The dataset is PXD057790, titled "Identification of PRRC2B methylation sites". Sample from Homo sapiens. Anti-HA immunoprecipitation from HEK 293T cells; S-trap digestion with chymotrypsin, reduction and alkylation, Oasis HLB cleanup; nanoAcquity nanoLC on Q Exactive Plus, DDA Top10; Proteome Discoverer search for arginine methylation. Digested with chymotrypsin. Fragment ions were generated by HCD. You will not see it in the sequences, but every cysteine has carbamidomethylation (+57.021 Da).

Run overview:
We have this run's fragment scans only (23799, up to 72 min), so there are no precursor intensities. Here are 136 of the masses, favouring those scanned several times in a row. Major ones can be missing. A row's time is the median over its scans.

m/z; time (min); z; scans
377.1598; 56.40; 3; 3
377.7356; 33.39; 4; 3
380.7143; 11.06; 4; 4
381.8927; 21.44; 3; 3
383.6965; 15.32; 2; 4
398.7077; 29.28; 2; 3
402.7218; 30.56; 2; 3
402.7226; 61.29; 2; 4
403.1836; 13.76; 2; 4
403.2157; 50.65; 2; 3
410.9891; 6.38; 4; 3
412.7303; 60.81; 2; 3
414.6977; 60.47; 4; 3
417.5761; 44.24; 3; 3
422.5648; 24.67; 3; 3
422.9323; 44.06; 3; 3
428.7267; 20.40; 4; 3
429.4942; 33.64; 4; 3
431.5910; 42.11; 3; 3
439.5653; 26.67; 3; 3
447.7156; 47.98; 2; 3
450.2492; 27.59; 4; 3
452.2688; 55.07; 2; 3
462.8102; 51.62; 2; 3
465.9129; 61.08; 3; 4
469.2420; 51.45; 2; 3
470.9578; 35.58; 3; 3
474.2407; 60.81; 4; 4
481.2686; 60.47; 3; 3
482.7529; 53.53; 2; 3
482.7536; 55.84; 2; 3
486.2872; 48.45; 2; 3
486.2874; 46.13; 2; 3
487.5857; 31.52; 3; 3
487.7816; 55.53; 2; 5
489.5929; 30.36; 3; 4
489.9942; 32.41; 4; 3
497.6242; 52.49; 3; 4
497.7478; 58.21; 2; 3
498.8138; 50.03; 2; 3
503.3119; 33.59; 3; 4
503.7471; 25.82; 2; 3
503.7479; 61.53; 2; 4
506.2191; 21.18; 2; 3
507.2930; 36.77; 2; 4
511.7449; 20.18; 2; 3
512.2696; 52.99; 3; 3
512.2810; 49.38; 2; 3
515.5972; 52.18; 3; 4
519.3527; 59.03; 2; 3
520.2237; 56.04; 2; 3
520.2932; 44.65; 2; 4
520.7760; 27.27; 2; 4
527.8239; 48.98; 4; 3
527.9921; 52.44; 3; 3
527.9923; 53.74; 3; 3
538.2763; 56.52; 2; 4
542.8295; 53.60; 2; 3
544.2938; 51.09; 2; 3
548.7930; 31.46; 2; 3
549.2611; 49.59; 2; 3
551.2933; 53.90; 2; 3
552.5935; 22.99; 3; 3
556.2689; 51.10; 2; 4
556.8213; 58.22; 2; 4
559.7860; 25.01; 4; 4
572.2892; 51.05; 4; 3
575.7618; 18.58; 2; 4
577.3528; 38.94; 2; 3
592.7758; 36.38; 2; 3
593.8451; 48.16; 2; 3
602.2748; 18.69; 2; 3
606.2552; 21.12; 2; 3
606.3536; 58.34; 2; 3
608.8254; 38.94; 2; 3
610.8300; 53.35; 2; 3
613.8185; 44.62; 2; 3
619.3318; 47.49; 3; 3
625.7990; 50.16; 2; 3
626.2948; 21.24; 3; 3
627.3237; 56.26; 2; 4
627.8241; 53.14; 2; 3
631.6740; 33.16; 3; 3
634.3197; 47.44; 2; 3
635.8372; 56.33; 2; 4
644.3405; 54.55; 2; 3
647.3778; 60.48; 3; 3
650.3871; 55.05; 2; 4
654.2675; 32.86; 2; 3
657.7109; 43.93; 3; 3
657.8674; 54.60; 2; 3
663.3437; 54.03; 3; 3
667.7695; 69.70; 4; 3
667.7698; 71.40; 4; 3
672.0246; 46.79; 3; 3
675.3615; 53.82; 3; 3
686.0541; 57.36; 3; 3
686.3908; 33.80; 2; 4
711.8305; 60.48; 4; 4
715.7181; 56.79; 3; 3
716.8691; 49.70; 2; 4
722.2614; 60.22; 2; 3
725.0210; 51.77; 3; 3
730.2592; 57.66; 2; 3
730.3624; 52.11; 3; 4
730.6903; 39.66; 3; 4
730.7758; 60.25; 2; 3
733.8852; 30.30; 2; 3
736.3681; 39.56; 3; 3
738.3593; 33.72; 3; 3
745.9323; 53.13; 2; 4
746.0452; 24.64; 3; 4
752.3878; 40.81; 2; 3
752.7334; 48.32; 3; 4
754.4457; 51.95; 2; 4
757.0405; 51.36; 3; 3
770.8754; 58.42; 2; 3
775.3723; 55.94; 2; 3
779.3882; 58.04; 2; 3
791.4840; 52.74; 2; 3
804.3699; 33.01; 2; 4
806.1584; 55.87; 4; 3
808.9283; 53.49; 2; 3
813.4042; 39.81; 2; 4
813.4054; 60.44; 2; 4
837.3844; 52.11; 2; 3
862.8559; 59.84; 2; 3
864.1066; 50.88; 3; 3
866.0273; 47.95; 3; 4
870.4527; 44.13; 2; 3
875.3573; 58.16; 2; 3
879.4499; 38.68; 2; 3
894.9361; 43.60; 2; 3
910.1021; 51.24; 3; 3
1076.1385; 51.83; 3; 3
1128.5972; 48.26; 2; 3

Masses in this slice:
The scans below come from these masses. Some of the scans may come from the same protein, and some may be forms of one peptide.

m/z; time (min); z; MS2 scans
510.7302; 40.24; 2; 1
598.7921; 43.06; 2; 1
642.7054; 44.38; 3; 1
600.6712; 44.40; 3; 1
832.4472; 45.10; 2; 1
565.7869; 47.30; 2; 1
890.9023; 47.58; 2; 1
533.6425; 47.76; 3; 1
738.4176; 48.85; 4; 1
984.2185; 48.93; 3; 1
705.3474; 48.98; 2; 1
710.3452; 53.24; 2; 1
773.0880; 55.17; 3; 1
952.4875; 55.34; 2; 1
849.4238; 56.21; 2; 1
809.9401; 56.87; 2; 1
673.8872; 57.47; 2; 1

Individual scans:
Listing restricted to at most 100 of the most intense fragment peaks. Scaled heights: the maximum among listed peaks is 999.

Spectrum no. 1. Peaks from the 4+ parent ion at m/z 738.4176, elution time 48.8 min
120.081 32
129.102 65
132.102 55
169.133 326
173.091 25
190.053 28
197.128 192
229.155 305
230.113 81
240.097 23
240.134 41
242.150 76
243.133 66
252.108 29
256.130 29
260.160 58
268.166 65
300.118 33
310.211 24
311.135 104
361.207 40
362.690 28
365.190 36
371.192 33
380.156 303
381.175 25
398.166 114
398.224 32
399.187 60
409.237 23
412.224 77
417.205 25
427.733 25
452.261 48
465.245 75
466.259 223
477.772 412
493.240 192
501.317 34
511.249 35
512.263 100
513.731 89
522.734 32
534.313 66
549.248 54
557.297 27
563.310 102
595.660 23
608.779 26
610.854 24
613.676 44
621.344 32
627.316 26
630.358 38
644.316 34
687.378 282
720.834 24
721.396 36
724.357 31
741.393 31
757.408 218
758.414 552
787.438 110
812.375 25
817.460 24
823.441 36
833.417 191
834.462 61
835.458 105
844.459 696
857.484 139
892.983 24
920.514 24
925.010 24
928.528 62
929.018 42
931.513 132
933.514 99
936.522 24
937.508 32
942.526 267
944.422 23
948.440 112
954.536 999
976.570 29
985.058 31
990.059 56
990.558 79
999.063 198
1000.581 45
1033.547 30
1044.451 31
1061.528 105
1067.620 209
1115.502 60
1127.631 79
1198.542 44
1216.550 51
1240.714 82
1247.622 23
Peptide: EKGLESLPPLRPQQNPVLPVAGERNVL, secure
Peak identities: 132.102 (y1 +L) | 501.317 (y4 +RNV) | 630.358 (y5 +E) | 687.378 (y6 +G) | 758.414 (y7 +A) | 857.484 (y8 +V) | 954.536 (y9 +P) | 477.772 (y9++) | 1067.620 (y10 +L) | 534.313 (y10++) | 817.460 (y15++) | 1000.581 (y18++ +LRP) | 557.297 (b5) | 757.408 (b7 +SL) | 427.733 (b8++ +P) | 610.854 (b11++ +PLR) | 787.438 (b14++ +PQQ) | 844.459 (b15++ +N) | 563.310 (b15+++) | 892.983 (b16++ +P) | 595.660 (b16+++) | 942.526 (b17++ +V) | 999.063 (b18++ +L) | 741.393 (y7-NH3) | 936.522 (y9-H2O) | 937.508 (y9-NH3) | 240.134 (b2-H2O) | 933.514 (b9-H2O) | 835.458 (b15-H2O++) | 990.059 (b18-H2O++) | 990.558 (b18-NH3++) | 169.133 (internal PV-CO) | 197.128 (internal PV) | 243.133 (internal LE) | 268.166 (internal PVA) | 310.211 (internal PVL)

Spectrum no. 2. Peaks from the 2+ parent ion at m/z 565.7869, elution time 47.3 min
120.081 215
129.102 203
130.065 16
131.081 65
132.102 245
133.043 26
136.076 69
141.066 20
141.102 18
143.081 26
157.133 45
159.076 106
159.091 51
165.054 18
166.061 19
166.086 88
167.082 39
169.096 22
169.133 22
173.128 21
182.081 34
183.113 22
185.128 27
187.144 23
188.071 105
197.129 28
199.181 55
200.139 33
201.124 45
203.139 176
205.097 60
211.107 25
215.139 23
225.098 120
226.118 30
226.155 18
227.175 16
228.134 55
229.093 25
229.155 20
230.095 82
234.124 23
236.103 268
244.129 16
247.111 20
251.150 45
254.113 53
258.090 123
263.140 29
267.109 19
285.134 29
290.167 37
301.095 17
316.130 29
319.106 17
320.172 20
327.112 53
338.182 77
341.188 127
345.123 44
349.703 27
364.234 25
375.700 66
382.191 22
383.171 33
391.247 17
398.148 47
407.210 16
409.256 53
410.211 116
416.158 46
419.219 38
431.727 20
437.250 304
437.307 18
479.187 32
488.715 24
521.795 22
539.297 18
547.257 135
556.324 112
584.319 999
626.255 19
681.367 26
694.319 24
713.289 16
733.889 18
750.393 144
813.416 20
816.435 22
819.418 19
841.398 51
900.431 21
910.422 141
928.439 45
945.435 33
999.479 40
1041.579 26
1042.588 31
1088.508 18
Peptide: HSLVFPCSAL, secure
Peak identities: 132.102 (y1 +L) | 203.139 (y2 +A) | 290.167 (y3 +S) | 547.257 (y5 +PC) | 694.319 (y6 +F) | 225.098 (b2 +HS) | 338.182 (b3 +L) | 437.250 (b4 +V) | 584.319 (b5 +F) | 681.367 (b6 +P) | 341.188 (b6++) | 841.398 (b7 +C) | 928.439 (b8 +S) | 999.479 (b9 +A) | 185.128 (y2-H2O) | 320.172 (b3-H2O) | 910.422 (b8-H2O) | 409.256 (a4) | 556.324 (a5) | 131.081 (internal SA-CO) | 141.066 (internal SA-H2O) | 159.076 (internal SA) | 173.128 (internal SL-CO) | 183.113 (internal SL-H2O) | 201.124 (internal SL) | 230.095 (internal PC-CO) | 258.090 (internal PC) | 301.095 (internal CSA-H2O) | 319.106 (internal CSA) | 327.112 (internal PCS-H2O) | 345.123 (internal PCS) | 416.158 (internal PCSA) | 120.081 (immonium F) | 133.043 (immonium C(cam))

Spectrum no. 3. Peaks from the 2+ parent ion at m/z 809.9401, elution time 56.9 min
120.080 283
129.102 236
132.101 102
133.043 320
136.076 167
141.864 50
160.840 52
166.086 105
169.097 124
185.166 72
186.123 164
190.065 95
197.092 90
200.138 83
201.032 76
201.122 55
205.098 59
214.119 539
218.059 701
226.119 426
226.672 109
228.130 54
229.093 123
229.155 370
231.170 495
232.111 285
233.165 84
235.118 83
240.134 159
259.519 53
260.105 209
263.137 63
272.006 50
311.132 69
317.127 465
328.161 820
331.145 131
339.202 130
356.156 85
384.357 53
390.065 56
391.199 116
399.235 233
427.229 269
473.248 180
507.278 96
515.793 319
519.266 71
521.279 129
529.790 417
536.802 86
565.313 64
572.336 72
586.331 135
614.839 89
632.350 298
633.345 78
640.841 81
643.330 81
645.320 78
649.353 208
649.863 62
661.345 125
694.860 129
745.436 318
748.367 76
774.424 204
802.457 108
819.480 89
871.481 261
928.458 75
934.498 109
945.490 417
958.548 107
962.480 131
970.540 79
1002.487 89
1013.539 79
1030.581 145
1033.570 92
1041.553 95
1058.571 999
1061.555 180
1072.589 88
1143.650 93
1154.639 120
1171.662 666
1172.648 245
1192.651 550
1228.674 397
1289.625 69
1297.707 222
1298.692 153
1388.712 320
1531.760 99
Peptide: VNNVPHLGNIIGCVL, secure
Peak identities: 132.101 (y1 +L) | 231.170 (y2 +V) | 391.199 (y3 +C) | 958.548 (y9) | 1192.651 (y11 +PH) | 214.119 (b2 +VN) | 328.161 (b3 +N) | 427.229 (b4 +V) | 661.345 (b6 +PH) | 774.424 (b7 +L) | 945.490 (b9 +GN) | 473.248 (b9++) | 1058.571 (b10 +I) | 529.790 (b10++) | 1171.662 (b11 +I) | 586.331 (b11++) | 1228.674 (b12 +G) | 614.839 (b12++) | 1388.712 (b13 +C) | 694.860 (b13++) | 197.092 (b2-NH3) | 311.132 (b3-NH3) | 643.330 (b6-H2O) | 928.458 (b9-NH3) | 1041.553 (b10-NH3) | 521.279 (b10-NH3++) | 1154.639 (b11-NH3) | 186.123 (a2) | 399.235 (a4) | 633.345 (a6) | 1030.581 (a10) | 190.065 (internal GC-CO) | 218.059 (internal GC) | 229.093 (internal NN) | 232.111 (internal CV-CO) | 235.118 (internal PH) | 260.105 (internal CV) | 317.127 (internal GCV) | 331.145 (internal IGC) | 519.266 (internal PHLGN) | 632.350 (internal PHLGNI) | 133.043 (immonium C(cam))

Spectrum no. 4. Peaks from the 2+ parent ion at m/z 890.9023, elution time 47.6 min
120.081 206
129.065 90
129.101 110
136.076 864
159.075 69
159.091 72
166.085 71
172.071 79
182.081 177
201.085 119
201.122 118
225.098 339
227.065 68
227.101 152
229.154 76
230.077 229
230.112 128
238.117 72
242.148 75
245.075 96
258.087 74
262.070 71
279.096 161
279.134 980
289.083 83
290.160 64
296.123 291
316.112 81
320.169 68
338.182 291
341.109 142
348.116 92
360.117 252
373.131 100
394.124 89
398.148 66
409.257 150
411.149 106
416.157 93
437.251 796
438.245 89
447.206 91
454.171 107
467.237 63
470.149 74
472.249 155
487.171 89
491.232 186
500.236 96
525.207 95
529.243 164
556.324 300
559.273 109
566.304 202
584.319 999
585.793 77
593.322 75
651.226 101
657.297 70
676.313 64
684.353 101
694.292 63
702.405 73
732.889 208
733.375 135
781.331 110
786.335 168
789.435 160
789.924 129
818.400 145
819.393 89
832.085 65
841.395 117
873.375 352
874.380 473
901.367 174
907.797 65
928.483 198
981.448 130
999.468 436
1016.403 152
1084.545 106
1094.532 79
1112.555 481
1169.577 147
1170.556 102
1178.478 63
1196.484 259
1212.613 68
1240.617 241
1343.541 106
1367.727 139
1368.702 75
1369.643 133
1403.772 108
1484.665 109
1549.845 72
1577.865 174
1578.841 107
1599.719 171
Peptide: HSLVFPCSALGAEDNY at M+1, secure
Peak identities: 182.081 (y1 +Y) | 296.123 (y2 +N) | 411.149 (y3 +D) | 781.331 (y7) | 1196.484 (y11) | 1343.541 (y12 +F) | 225.098 (b2 +HS) | 338.182 (b3 +L) | 437.251 (b4 +V) | 584.319 (b5 +F) | 841.395 (b7 +PC) | 999.468 (b9 +SA) | 500.236 (b9++) | 1112.555 (b10 +L) | 1169.577 (b11 +G) | 1240.617 (b12 +A) | 1369.643 (b13 +E) | 1484.665 (b14 +D) | 279.096 (y2-NH3) | 394.124 (y3-NH3) | 651.226 (y6-NH3) | 1178.478 (y11-H2O) | 320.169 (b3-H2O) | 566.304 (b5-H2O) | 981.448 (b9-H2O) | 491.232 (b9-H2O++) | 1094.532 (b10-H2O) | 409.257 (a4) | 556.324 (a5) | 1212.613 (a12) | 129.065 (internal GA) | 159.075 (internal SA) | 201.085 (internal AE) | 201.122 (internal SL) | 227.065 (internal ED-H2O) | 230.077 (internal DN) | 242.148 (internal ALG) | 245.075 (internal ED) | 316.112 (internal AED) | 373.131 (internal GAED) | 416.157 (internal PCSA) | 529.243 (internal PCSAL) | 120.081 (immonium F) | 136.076 (immonium Y)

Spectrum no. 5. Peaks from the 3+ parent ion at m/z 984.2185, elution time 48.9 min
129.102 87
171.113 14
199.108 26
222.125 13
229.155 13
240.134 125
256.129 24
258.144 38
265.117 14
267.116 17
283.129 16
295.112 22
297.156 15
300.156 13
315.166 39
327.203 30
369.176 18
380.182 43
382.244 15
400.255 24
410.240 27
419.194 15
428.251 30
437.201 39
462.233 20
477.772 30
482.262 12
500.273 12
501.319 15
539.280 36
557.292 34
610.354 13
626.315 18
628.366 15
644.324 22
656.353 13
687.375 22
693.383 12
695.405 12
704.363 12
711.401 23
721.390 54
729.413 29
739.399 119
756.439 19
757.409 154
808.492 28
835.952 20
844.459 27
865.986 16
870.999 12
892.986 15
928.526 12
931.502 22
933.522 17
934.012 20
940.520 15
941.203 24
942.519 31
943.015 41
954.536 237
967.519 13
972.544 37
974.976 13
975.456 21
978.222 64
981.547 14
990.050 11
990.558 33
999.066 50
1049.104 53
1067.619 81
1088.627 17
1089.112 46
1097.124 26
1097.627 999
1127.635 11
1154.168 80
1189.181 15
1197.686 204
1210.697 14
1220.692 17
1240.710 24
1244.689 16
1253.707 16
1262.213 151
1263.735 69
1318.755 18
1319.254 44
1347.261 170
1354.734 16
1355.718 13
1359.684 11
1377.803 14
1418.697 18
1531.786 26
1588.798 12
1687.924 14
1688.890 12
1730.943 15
Same neutral mass as scan 1, at another charge and at about the same time. Shared peaks include that scan's b16++, b17++, b18++, y4, y6, y9, y9++ and y10.
Peptide: EKGLESLPPLRPQQNPVLPVAGERNVL, secure
Peak identities: 501.319 (y4) | 687.375 (y6 +GE) | 954.536 (y9 +PVA) | 477.772 (y9++) | 1067.619 (y10 +L) | 1263.735 (y12 +PV) | 1730.943 (y16) | 865.986 (y16++) | 1049.104 (y19++ +PLR) | 1097.627 (y20++ +P) | 1154.168 (y21++ +L) | 1197.686 (y22++ +S) | 1262.213 (y23++ +E) | 1318.755 (y24++ +L) | 1347.261 (y25++ +G) | 941.203 (y26+++ +K) | 258.144 (b2 +EK) | 315.166 (b3 +G) | 428.251 (b4 +L) | 557.292 (b5 +E) | 644.324 (b6 +S) | 757.409 (b7 +L) | 1220.692 (b11) | 1687.924 (b15) | 844.459 (b15++) | 892.986 (b16++ +P) | 942.519 (b17++ +V) | 999.066 (b18++ +L) | 1097.124 (b20++ +PV) | 327.203 (y3-H2O) | 1089.112 (y20-NH3++) | 1189.181 (y22-NH3++) | 1253.707 (y23-NH3++) | 240.134 (b2-H2O) | 297.156 (b3-H2O) | 410.240 (b4-H2O) | 539.280 (b5-H2O) | 626.315 (b6-H2O) | 739.399 (b7-H2O) | 835.952 (b15-NH3++) | 934.012 (b17-NH3++) | 990.050 (b18-H2O++) | 990.558 (b18-NH3++) | 400.255 (a4) | 729.413 (a7) | 978.222 (p-H2O+++) | 171.113 (internal GL) | 300.156 (internal GLE) | 943.015 (b17++ isotope) | 1319.254 (y24++ isotope)

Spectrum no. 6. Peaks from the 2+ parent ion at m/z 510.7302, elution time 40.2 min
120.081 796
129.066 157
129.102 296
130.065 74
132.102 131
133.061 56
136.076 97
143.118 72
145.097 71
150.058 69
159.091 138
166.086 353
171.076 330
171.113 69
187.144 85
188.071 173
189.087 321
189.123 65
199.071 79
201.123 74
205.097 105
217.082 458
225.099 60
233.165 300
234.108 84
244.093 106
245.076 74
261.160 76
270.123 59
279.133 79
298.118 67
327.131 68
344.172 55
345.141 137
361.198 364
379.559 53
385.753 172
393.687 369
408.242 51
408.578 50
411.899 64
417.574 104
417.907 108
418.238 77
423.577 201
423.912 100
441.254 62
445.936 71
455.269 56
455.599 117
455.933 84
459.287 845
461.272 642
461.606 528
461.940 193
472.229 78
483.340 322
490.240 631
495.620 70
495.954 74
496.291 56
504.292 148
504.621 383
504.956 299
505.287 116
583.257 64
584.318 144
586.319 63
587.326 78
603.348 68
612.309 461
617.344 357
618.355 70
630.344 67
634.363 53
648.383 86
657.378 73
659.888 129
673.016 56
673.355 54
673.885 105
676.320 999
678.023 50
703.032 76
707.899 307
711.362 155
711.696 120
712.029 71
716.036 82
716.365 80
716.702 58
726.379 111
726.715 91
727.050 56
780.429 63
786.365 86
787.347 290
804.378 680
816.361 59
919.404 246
Peptide: TDQWERW, secure
Peak identities: 205.097 (y1 +W) | 361.198 (y2 +R) | 490.240 (y3 +E) | 676.320 (y4 +W) | 804.378 (y5 +Q) | 919.404 (y6 +D) | 217.082 (b2 +TD) | 345.141 (b3 +Q) | 816.361 (b6 +WER) | 344.172 (y2-NH3) | 472.229 (y3-H2O) | 786.365 (y5-H2O) | 787.347 (y5-NH3) | 393.687 (y5-H2O++) | 199.071 (b2-H2O) | 327.131 (b3-H2O) | 189.087 (a2) | 159.091 (immonium W)

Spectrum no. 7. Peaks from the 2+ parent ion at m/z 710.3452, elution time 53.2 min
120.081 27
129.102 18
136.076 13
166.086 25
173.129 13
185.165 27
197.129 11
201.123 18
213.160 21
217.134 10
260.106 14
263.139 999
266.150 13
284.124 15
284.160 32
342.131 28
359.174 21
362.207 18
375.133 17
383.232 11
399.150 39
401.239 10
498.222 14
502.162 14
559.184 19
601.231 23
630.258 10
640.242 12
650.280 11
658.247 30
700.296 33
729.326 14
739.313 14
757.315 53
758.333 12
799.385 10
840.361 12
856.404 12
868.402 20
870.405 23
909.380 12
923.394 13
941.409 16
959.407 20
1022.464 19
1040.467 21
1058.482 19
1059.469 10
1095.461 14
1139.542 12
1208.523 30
Peptide: ISTVGPEDCVVPF, secure
Peak identities: 166.086 (y1 +F) | 263.139 (y2 +P) | 362.207 (y3 +V) | 201.123 (b2 +IS) | 401.239 (b4 +TV) | 799.385 (b8) | 959.407 (b9 +C) | 1058.482 (b10 +V) | 284.160 (b3-H2O) | 383.232 (b4-H2O) | 941.409 (b9-H2O) | 1040.467 (b10-H2O) | 1139.542 (b11-H2O) | 173.129 (a2) | 197.129 (internal VP) | 260.106 (internal CV) | 284.124 (internal GPE) | 342.131 (internal PED) | 359.174 (internal CVV) | 375.133 (internal DCV) | 399.150 (internal GPED) | 502.162 (internal PEDC) | 601.231 (internal PEDCV) | 700.296 (internal PEDCVV) | 120.081 (immonium F)

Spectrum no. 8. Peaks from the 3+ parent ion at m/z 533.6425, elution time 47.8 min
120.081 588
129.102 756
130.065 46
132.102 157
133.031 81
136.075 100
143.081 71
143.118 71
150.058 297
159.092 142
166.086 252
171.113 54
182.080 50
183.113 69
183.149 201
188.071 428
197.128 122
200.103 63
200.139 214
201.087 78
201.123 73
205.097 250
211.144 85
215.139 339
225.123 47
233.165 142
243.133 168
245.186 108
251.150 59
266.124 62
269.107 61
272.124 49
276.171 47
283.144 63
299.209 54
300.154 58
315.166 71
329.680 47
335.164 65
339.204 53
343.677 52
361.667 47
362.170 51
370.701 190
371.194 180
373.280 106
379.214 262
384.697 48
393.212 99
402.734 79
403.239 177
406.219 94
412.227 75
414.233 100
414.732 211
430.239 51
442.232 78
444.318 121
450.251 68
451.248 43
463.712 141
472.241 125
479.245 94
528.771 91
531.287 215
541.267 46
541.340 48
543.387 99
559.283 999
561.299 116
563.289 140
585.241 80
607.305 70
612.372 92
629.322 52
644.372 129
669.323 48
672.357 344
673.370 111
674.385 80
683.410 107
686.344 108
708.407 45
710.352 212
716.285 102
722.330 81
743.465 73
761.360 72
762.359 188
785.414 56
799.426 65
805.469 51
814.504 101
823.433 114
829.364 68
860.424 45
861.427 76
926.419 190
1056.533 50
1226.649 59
Peptide: KADKNEVAAEVAKLL, probable
Peak identities: 132.102 (y1 +L) | 245.186 (y2 +L) | 373.280 (y3 +K) | 444.318 (y4 +A) | 543.387 (y5 +V) | 743.465 (y7 +AE) | 814.504 (y8 +A) | 200.139 (b2 +KA) | 315.166 (b3 +D) | 686.344 (b6 +KNE) | 343.677 (b6++) | 785.414 (b7 +V) | 393.212 (b7++) | 1056.533 (b10 +AAE) | 528.771 (b10++) | 183.113 (b2-NH3) | 669.323 (b6-NH3) | 335.164 (b6-NH3++) | 384.697 (b7-NH3++)

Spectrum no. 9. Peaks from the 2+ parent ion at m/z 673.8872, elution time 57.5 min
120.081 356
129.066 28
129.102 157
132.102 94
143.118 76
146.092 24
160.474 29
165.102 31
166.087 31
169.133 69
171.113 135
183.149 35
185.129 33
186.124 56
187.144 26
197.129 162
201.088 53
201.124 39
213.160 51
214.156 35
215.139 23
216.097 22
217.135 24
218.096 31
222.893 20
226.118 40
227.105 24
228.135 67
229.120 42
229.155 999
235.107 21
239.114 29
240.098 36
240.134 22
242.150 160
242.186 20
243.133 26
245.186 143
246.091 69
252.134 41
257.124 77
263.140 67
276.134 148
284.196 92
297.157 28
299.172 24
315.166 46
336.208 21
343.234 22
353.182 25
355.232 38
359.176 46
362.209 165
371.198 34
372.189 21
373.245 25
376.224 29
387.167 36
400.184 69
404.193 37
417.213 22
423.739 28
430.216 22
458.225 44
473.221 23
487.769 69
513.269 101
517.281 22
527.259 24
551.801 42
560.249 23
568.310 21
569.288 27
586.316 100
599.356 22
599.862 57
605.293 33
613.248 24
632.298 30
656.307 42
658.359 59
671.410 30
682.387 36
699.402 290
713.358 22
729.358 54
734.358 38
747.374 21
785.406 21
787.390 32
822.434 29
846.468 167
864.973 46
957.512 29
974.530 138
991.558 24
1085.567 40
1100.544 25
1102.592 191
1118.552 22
Peptide: KITQDIFQQLL, secure
Peak identities: 132.102 (y1 +L) | 245.186 (y2 +L) | 373.245 (y3 +Q) | 242.186 (b2 +KI) | 343.234 (b3 +T) | 586.316 (b5 +QD) | 699.402 (b6 +I) | 846.468 (b7 +F) | 423.739 (b7++) | 974.530 (b8 +Q) | 487.769 (b8++) | 1102.592 (b9 +Q) | 551.801 (b9++) | 355.232 (y3-H2O) | 568.310 (b5-H2O) | 569.288 (b5-NH3) | 957.512 (b8-NH3) | 1085.567 (b9-NH3) | 671.410 (a6) | 404.193 (internal FQQ) | 458.225 (internal ITQD) | 120.081 (immonium F)

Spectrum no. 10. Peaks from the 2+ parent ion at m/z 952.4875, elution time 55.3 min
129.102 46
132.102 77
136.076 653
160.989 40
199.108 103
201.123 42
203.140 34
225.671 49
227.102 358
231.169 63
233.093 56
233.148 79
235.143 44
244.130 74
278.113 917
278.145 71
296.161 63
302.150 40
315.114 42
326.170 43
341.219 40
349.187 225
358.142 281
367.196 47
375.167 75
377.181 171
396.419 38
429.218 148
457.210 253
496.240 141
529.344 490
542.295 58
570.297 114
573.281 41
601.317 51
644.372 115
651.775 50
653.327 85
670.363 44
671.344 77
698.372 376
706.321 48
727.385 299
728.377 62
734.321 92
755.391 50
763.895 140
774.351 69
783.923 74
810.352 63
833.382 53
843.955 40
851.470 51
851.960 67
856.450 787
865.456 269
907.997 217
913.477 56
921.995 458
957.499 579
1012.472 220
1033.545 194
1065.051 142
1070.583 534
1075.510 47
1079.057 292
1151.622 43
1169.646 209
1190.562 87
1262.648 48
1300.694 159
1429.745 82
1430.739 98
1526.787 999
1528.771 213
Peptide: GGYVPEMVLTPDDQRLL at M+1, secure
Peak identities: 132.102 (y1 +L) | 529.344 (y4 +QRL) | 644.372 (y5 +D) | 856.450 (y7 +PD) | 957.499 (y8 +T) | 1070.583 (y9 +L) | 1169.646 (y10 +V) | 1300.694 (y11 +M) | 1429.745 (y12 +E) | 1526.787 (y13 +P) | 763.895 (y13++) | 278.113 (b3 +GGY) | 377.181 (b4 +V) | 734.321 (b7 +PEM) | 833.382 (b8 +V) | 755.391 (y13-NH3++) | 349.187 (a4) | 706.321 (a7) | 199.108 (internal TP) | 227.102 (internal PE) | 326.170 (internal VPE) | 358.142 (internal PEM) | 457.210 (internal VPEM) | 570.297 (internal PEMVL) | 671.344 (internal PEMVLT) | 136.076 (immonium Y) | 1430.739 (y12 isotope)

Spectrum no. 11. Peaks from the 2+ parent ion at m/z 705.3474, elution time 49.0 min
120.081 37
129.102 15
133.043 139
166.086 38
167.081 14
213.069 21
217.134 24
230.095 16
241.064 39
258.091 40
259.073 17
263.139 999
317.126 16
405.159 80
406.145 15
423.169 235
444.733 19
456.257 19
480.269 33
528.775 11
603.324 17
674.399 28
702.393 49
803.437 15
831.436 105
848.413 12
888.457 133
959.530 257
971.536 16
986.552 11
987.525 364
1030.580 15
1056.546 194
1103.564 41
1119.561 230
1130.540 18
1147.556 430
Peptide: LADRFVEGVCPF, secure
Peak identities: 166.086 (y1 +F) | 263.139 (y2 +P) | 423.169 (y3 +C) | 456.257 (b4) | 603.324 (b5 +F) | 702.393 (b6 +V) | 831.436 (b7 +E) | 888.457 (b8 +G) | 444.733 (b8++) | 987.525 (b9 +V) | 1147.556 (b10 +C) | 405.159 (y3-H2O) | 1130.540 (b10-NH3) | 674.399 (a6) | 803.437 (a7) | 959.530 (a9) | 1119.561 (a10) | 230.095 (internal CP-CO) | 258.091 (internal CP) | 317.126 (internal GVC) | 120.081 (immonium F) | 133.043 (immonium C(cam))

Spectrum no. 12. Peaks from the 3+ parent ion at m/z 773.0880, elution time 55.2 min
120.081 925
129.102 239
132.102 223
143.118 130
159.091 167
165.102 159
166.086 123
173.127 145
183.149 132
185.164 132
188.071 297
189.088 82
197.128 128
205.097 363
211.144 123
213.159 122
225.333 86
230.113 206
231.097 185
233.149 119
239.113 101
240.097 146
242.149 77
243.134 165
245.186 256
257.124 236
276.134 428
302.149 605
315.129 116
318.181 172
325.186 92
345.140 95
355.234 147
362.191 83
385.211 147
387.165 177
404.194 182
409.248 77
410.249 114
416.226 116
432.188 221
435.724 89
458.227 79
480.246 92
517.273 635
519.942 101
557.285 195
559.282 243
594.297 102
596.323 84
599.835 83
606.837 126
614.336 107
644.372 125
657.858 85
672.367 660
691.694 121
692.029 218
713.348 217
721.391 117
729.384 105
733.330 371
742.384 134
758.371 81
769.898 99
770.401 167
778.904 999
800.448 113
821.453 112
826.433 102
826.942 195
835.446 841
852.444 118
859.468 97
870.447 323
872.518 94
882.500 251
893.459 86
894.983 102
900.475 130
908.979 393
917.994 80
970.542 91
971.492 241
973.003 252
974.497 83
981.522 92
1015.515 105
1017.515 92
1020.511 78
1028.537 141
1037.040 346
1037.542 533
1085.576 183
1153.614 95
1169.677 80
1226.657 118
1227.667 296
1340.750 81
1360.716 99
Compared with scan 9, the neutral mass is about 970.48 Da heavier. Recurring here: that scan's y1 and y2. Moved by the same mass, divided by the ion's charge: that scan's b7++ to 908.979 (b16++ here), b8++ to 973.003 (b17++ here), b9++ to 1037.040 (b18++ here).
Peptide: GRTTTPQQTKITQDIFQQLL, secure
Peak identities: 132.102 (y1 +L) | 245.186 (y2 +L) | 416.226 (b4) | 517.273 (b5 +T) | 742.384 (b7 +PQ) | 870.447 (b8 +Q) | 435.724 (b8++) | 971.492 (b9 +T) | 606.837 (b11++ +KI) | 721.391 (b13++ +TQ) | 778.904 (b14++ +D) | 835.446 (b15++ +I) | 908.979 (b16++ +F) | 973.003 (b17++ +Q) | 1037.040 (b18++ +Q) | 355.234 (y3-H2O) | 769.898 (b14-H2O++) | 826.433 (b15-H2O++) | 900.475 (b16-NH3++) | 345.140 (internal TQD) | 404.194 (internal FQQ) | 458.227 (internal ITQD) | 120.081 (immonium F) | 770.401 (b14-H2O++ isotope) | 826.942 (b15-H2O++ isotope) | 1037.542 (b18++ isotope)

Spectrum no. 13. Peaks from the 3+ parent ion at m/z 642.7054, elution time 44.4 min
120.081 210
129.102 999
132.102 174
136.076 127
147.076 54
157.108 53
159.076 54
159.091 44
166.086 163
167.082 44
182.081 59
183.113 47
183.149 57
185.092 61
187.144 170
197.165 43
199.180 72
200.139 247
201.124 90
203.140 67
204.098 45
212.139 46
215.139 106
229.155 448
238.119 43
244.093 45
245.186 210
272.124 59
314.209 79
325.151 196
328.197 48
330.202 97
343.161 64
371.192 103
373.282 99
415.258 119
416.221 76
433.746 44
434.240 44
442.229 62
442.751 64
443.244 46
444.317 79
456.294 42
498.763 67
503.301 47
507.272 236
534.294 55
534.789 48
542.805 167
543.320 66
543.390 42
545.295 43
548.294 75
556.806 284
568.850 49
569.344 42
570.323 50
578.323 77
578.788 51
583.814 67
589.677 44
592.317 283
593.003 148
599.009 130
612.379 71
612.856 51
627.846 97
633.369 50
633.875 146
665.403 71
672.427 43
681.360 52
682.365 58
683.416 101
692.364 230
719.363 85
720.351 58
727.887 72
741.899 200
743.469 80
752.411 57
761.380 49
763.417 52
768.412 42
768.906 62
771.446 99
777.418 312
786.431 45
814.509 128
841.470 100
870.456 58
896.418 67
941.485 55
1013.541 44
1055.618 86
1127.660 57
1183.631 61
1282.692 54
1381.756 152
Against scan 8, the neutral mass is about 327.19 Da heavier. Recurring here: that scan's b2, y1, y2, y3, y4, y5, y7 and y8. Shifted by that mass, divided by the ion's charge: scan 8's b6 to 1013.541 (b9 here), b6++ to 507.272 (b9++ here), b7++ to 556.806 (b10++ here), b10++ to 692.364 (b13++ here).
Peptide: KAQKADKNEVAAEVAKLL, secure
Peak identities: 132.102 (y1 +L) | 245.186 (y2 +L) | 373.282 (y3 +K) | 187.144 (y3++) | 444.317 (y4 +A) | 543.390 (y5 +V) | 672.427 (y6 +E) | 743.469 (y7 +A) | 814.509 (y8 +A) | 200.139 (b2 +KA) | 328.197 (b3 +Q) | 456.294 (b4 +K) | 442.751 (b8++) | 1013.541 (b9 +E) | 507.272 (b9++) | 556.806 (b10++ +V) | 1183.631 (b11 +A) | 592.317 (b11++) | 627.846 (b12++ +A) | 692.364 (b13++ +E) | 741.899 (b14++ +V) | 777.418 (b15++ +A) | 841.470 (b16++ +K) | 570.323 (y11-NH3++) | 633.875 (y12-H2O++) | 1381.756 (y13-H2O) | 183.113 (b2-NH3) | 433.746 (b8-H2O++) | 434.240 (b8-NH3++) | 498.763 (b9-NH3++) | 548.294 (b10-NH3++) | 583.814 (b11-NH3++) | 768.412 (b15-H2O++) | 768.906 (b15-NH3++) | 272.124 (internal AAE) | 325.151 (internal NEV-H2O) | 343.161 (internal NEV) | 371.192 (internal EVAA)

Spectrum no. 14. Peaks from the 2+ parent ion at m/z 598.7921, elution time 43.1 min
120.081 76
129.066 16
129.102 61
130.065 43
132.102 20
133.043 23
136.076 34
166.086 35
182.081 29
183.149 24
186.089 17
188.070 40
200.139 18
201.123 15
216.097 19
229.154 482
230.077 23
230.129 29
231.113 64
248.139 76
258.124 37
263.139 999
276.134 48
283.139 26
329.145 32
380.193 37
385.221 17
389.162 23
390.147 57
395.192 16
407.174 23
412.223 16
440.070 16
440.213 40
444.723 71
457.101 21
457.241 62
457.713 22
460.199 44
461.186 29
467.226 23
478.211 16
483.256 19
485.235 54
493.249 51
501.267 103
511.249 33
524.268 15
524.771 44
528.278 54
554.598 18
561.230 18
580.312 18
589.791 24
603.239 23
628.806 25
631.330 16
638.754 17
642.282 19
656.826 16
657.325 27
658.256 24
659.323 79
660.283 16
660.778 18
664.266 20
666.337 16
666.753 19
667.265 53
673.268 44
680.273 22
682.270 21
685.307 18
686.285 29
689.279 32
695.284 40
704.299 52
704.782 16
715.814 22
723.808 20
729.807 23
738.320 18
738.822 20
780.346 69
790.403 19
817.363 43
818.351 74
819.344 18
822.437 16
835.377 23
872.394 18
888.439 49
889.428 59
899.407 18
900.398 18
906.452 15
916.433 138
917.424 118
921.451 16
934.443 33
Peptide: QFMAKDNVPF, secure
Peak identities: 166.086 (y1 +F) | 263.139 (y2 +P) | 790.403 (y7) | 921.451 (y8 +M) | 276.134 (b2 +QF) | 407.174 (b3 +M) | 478.211 (b4 +A) | 835.377 (b7 +KDN) | 934.443 (b8 +V) | 258.124 (b2-H2O) | 389.162 (b3-H2O) | 390.147 (b3-NH3) | 460.199 (b4-H2O) | 461.186 (b4-NH3) | 817.363 (b7-H2O) | 818.351 (b7-NH3) | 916.433 (b8-H2O) | 917.424 (b8-NH3) | 248.139 (a2) | 906.452 (a8) | 589.791 (p-H2O++) | 200.139 (internal AK) | 230.077 (internal DN) | 329.145 (internal DNV) | 457.241 (internal KDNV) | 120.081 (immonium F)

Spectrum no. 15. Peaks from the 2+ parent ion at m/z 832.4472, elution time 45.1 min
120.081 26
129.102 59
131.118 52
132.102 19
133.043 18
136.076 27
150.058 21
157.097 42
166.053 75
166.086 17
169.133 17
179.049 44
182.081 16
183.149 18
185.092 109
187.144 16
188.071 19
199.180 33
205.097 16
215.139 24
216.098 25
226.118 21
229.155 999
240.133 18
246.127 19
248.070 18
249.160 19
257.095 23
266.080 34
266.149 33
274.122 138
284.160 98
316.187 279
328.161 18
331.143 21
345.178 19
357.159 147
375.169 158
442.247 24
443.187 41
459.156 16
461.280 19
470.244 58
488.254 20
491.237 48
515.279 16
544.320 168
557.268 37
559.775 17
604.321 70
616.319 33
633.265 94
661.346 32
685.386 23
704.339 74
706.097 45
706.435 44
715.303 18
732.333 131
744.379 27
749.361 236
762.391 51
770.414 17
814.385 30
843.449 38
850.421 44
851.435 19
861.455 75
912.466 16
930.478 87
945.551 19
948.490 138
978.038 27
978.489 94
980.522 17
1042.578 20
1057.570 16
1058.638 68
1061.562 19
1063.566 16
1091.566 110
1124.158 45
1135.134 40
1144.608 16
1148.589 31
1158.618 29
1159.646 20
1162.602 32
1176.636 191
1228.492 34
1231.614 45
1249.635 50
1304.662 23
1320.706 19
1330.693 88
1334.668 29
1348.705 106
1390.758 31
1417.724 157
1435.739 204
Peptide: LCTLPAGHQIGTVSPL, secure
Peak identities: 132.102 (y1 +L) | 229.155 (y2 +P) | 316.187 (y3 +S) | 1176.636 (y12) | 1390.758 (y14 +TL) | 274.122 (b2 +LC) | 375.169 (b3 +T) | 488.254 (b4 +L) | 850.421 (b8) | 978.489 (b9 +Q) | 1091.566 (b10 +I) | 1148.589 (b11 +G) | 1249.635 (b12 +T) | 1348.705 (b13 +V) | 1435.739 (b14 +S) | 1158.618 (y12-H2O) | 357.159 (b3-H2O) | 470.244 (b4-H2O) | 1231.614 (b12-H2O) | 616.319 (b12-H2O++) | 1330.693 (b13-H2O) | 1417.724 (b14-H2O) | 246.127 (a2) | 1063.566 (a10) | 1320.706 (a13) | 157.097 (internal SP-CO) | 185.092 (internal SP) | 187.144 (internal TL-CO) | 215.139 (internal TL) | 226.118 (internal PAG) | 266.149 (internal VSP-H2O) | 284.160 (internal VSP) | 345.178 (internal GTVS) | 491.237 (internal PAGHQ) | 604.321 (internal PAGHQI) | 133.043 (immonium C(cam))

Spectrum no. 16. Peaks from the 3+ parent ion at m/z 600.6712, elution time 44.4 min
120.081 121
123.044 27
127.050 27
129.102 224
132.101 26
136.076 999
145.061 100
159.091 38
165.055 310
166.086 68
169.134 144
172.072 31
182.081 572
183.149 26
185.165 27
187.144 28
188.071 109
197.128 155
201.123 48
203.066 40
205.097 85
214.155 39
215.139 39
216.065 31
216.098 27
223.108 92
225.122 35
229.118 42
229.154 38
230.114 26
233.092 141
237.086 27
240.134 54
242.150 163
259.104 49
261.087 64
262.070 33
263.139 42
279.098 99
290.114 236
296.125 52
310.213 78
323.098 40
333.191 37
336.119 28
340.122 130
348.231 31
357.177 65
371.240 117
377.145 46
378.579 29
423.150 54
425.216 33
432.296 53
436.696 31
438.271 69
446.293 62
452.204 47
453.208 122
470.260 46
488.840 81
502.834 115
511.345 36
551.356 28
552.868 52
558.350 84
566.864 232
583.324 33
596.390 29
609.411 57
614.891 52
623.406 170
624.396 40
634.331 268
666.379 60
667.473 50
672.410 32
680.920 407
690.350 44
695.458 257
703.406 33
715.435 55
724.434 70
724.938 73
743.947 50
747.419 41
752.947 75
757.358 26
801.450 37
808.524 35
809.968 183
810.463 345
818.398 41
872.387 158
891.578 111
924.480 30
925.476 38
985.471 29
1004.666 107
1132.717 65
Peptide: LTRPKVPVLQLDSGNY, secure
Peak identities: 182.081 (y1 +Y) | 296.125 (y2 +N) | 215.139 (b2 +LT) | 371.240 (b3 +R) | 596.390 (b5 +PK) | 695.458 (b6 +V) | 348.231 (b6++) | 891.578 (b8 +PV) | 446.293 (b8++) | 1004.666 (b9 +L) | 502.834 (b9++) | 1132.717 (b10 +Q) | 566.864 (b10++) | 623.406 (b11++ +L) | 680.920 (b12++ +D) | 724.434 (b13++ +S) | 752.947 (b14++ +G) | 809.968 (b15++ +N) | 279.098 (y2-NH3) | 336.119 (y3-NH3) | 423.150 (y4-NH3) | 197.128 (b2-H2O) | 558.350 (b10-NH3++) | 614.891 (b11-NH3++) | 672.410 (b12-NH3++) | 715.435 (b13-H2O++) | 743.947 (b14-H2O++) | 801.450 (b15-NH3++) | 187.144 (a2) | 127.050 (internal SG-H2O) | 145.061 (internal SG) | 172.072 (internal GN) | 201.123 (internal LD-CO) | 203.066 (internal DS) | 214.155 (internal LQ-CO) | 229.118 (internal LD) | 242.150 (internal LQ) | 259.104 (internal SGN) | 310.213 (internal PVL) | 357.177 (internal QLD) | 438.271 (internal PVLQ) | 470.260 (internal LQLD) | 551.356 (internal PVLQL) | 666.379 (internal PVLQLD) | 136.076 (immonium Y) | 724.938 (b13++ isotope) | 810.463 (b15++ isotope)

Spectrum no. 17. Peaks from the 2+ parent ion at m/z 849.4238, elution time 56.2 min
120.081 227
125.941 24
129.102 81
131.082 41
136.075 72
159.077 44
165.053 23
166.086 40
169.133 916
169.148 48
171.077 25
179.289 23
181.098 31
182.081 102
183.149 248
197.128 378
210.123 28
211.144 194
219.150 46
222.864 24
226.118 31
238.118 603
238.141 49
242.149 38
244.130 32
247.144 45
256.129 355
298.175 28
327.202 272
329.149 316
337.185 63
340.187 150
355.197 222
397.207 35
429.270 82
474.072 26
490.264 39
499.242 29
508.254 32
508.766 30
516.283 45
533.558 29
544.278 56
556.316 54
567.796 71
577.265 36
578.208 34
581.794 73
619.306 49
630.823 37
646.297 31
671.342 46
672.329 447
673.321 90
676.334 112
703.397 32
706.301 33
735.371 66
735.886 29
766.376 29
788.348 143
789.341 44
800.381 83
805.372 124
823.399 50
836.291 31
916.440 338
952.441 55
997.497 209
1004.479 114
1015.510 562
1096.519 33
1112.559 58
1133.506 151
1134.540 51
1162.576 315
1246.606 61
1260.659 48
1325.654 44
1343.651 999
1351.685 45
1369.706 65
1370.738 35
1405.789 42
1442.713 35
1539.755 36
Peptide: GTPVPLEGFEDKVFY, secure
Peak identities: 182.081 (y1 +Y) | 329.149 (y2 +F) | 556.316 (y4 +KV) | 671.342 (y5 +D) | 800.381 (y6 +E) | 1004.479 (y8 +GF) | 1133.506 (y9 +E) | 1246.606 (y10 +L) | 1343.651 (y11 +P) | 672.329 (y11++) | 1442.713 (y12 +V) | 1539.755 (y13 +P) | 159.077 (b2 +GT) | 256.129 (b3 +P) | 355.197 (b4 +V) | 1369.706 (b13) | 1325.654 (y11-H2O) | 238.118 (b3-H2O) | 337.185 (b4-H2O) | 1351.685 (b13-H2O) | 131.082 (a2) | 327.202 (a4) | 169.133 (internal PV-CO) | 183.149 (internal PL-CO) | 197.128 (internal PV) | 211.144 (internal PL) | 219.150 (internal VF-CO) | 244.130 (internal DK) | 247.144 (internal VF) | 298.175 (internal TPV) | 340.187 (internal PLE) | 397.207 (internal PLEG) | 490.264 (internal DKVF) | 544.278 (internal PLEGF) | 673.321 (internal PLEGFE) | 120.081 (immonium F) | 136.075 (immonium Y)

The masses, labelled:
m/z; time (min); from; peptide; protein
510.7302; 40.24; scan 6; TDQWERW; MARS1
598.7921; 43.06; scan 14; QFMAKDNVPF; MARS1
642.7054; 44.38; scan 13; KAQKADKNEVAAEVAKLL; MARS1
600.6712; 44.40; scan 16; LTRPKVPVLQLDSGNY; MARS1
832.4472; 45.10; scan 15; LCTLPAGHQIGTVSPL; MARS1
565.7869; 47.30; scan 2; HSLVFPCSAL; MARS1
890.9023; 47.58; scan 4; HSLVFPCSALGAEDNY at M+1; MARS1
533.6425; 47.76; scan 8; KADKNEVAAEVAKLL; MARS1
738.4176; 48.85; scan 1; EKGLESLPPLRPQQNPVLPVAGERNVL; MARS1
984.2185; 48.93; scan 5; EKGLESLPPLRPQQNPVLPVAGERNVL; MARS1
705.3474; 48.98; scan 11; LADRFVEGVCPF; MARS1
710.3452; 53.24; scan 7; ISTVGPEDCVVPF; MARS1
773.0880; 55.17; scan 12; GRTTTPQQTKITQDIFQQLL; MARS1
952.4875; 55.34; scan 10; GGYVPEMVLTPDDQRLL at M+1; MARS1
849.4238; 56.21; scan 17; GTPVPLEGFEDKVFY; MARS1
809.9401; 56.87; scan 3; VNNVPHLGNIIGCVL; MARS1
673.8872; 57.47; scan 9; KITQDIFQQLL; MARS1

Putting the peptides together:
- Scans 1, 2, 3, 4, 5, 6, 7, 8, 9, 10, 11, 12, 13, 14, 15, 16 and 17: 16 peptides of Methionine--tRNA ligase, cytoplasmic (MARS1, P56192). These scans cover residues 30-58, 241-267, 275-289, 355-374, 396-407, 502-516, 533-539, 550-575, 666-682, 786-801 and 860-877 of its 900 residues.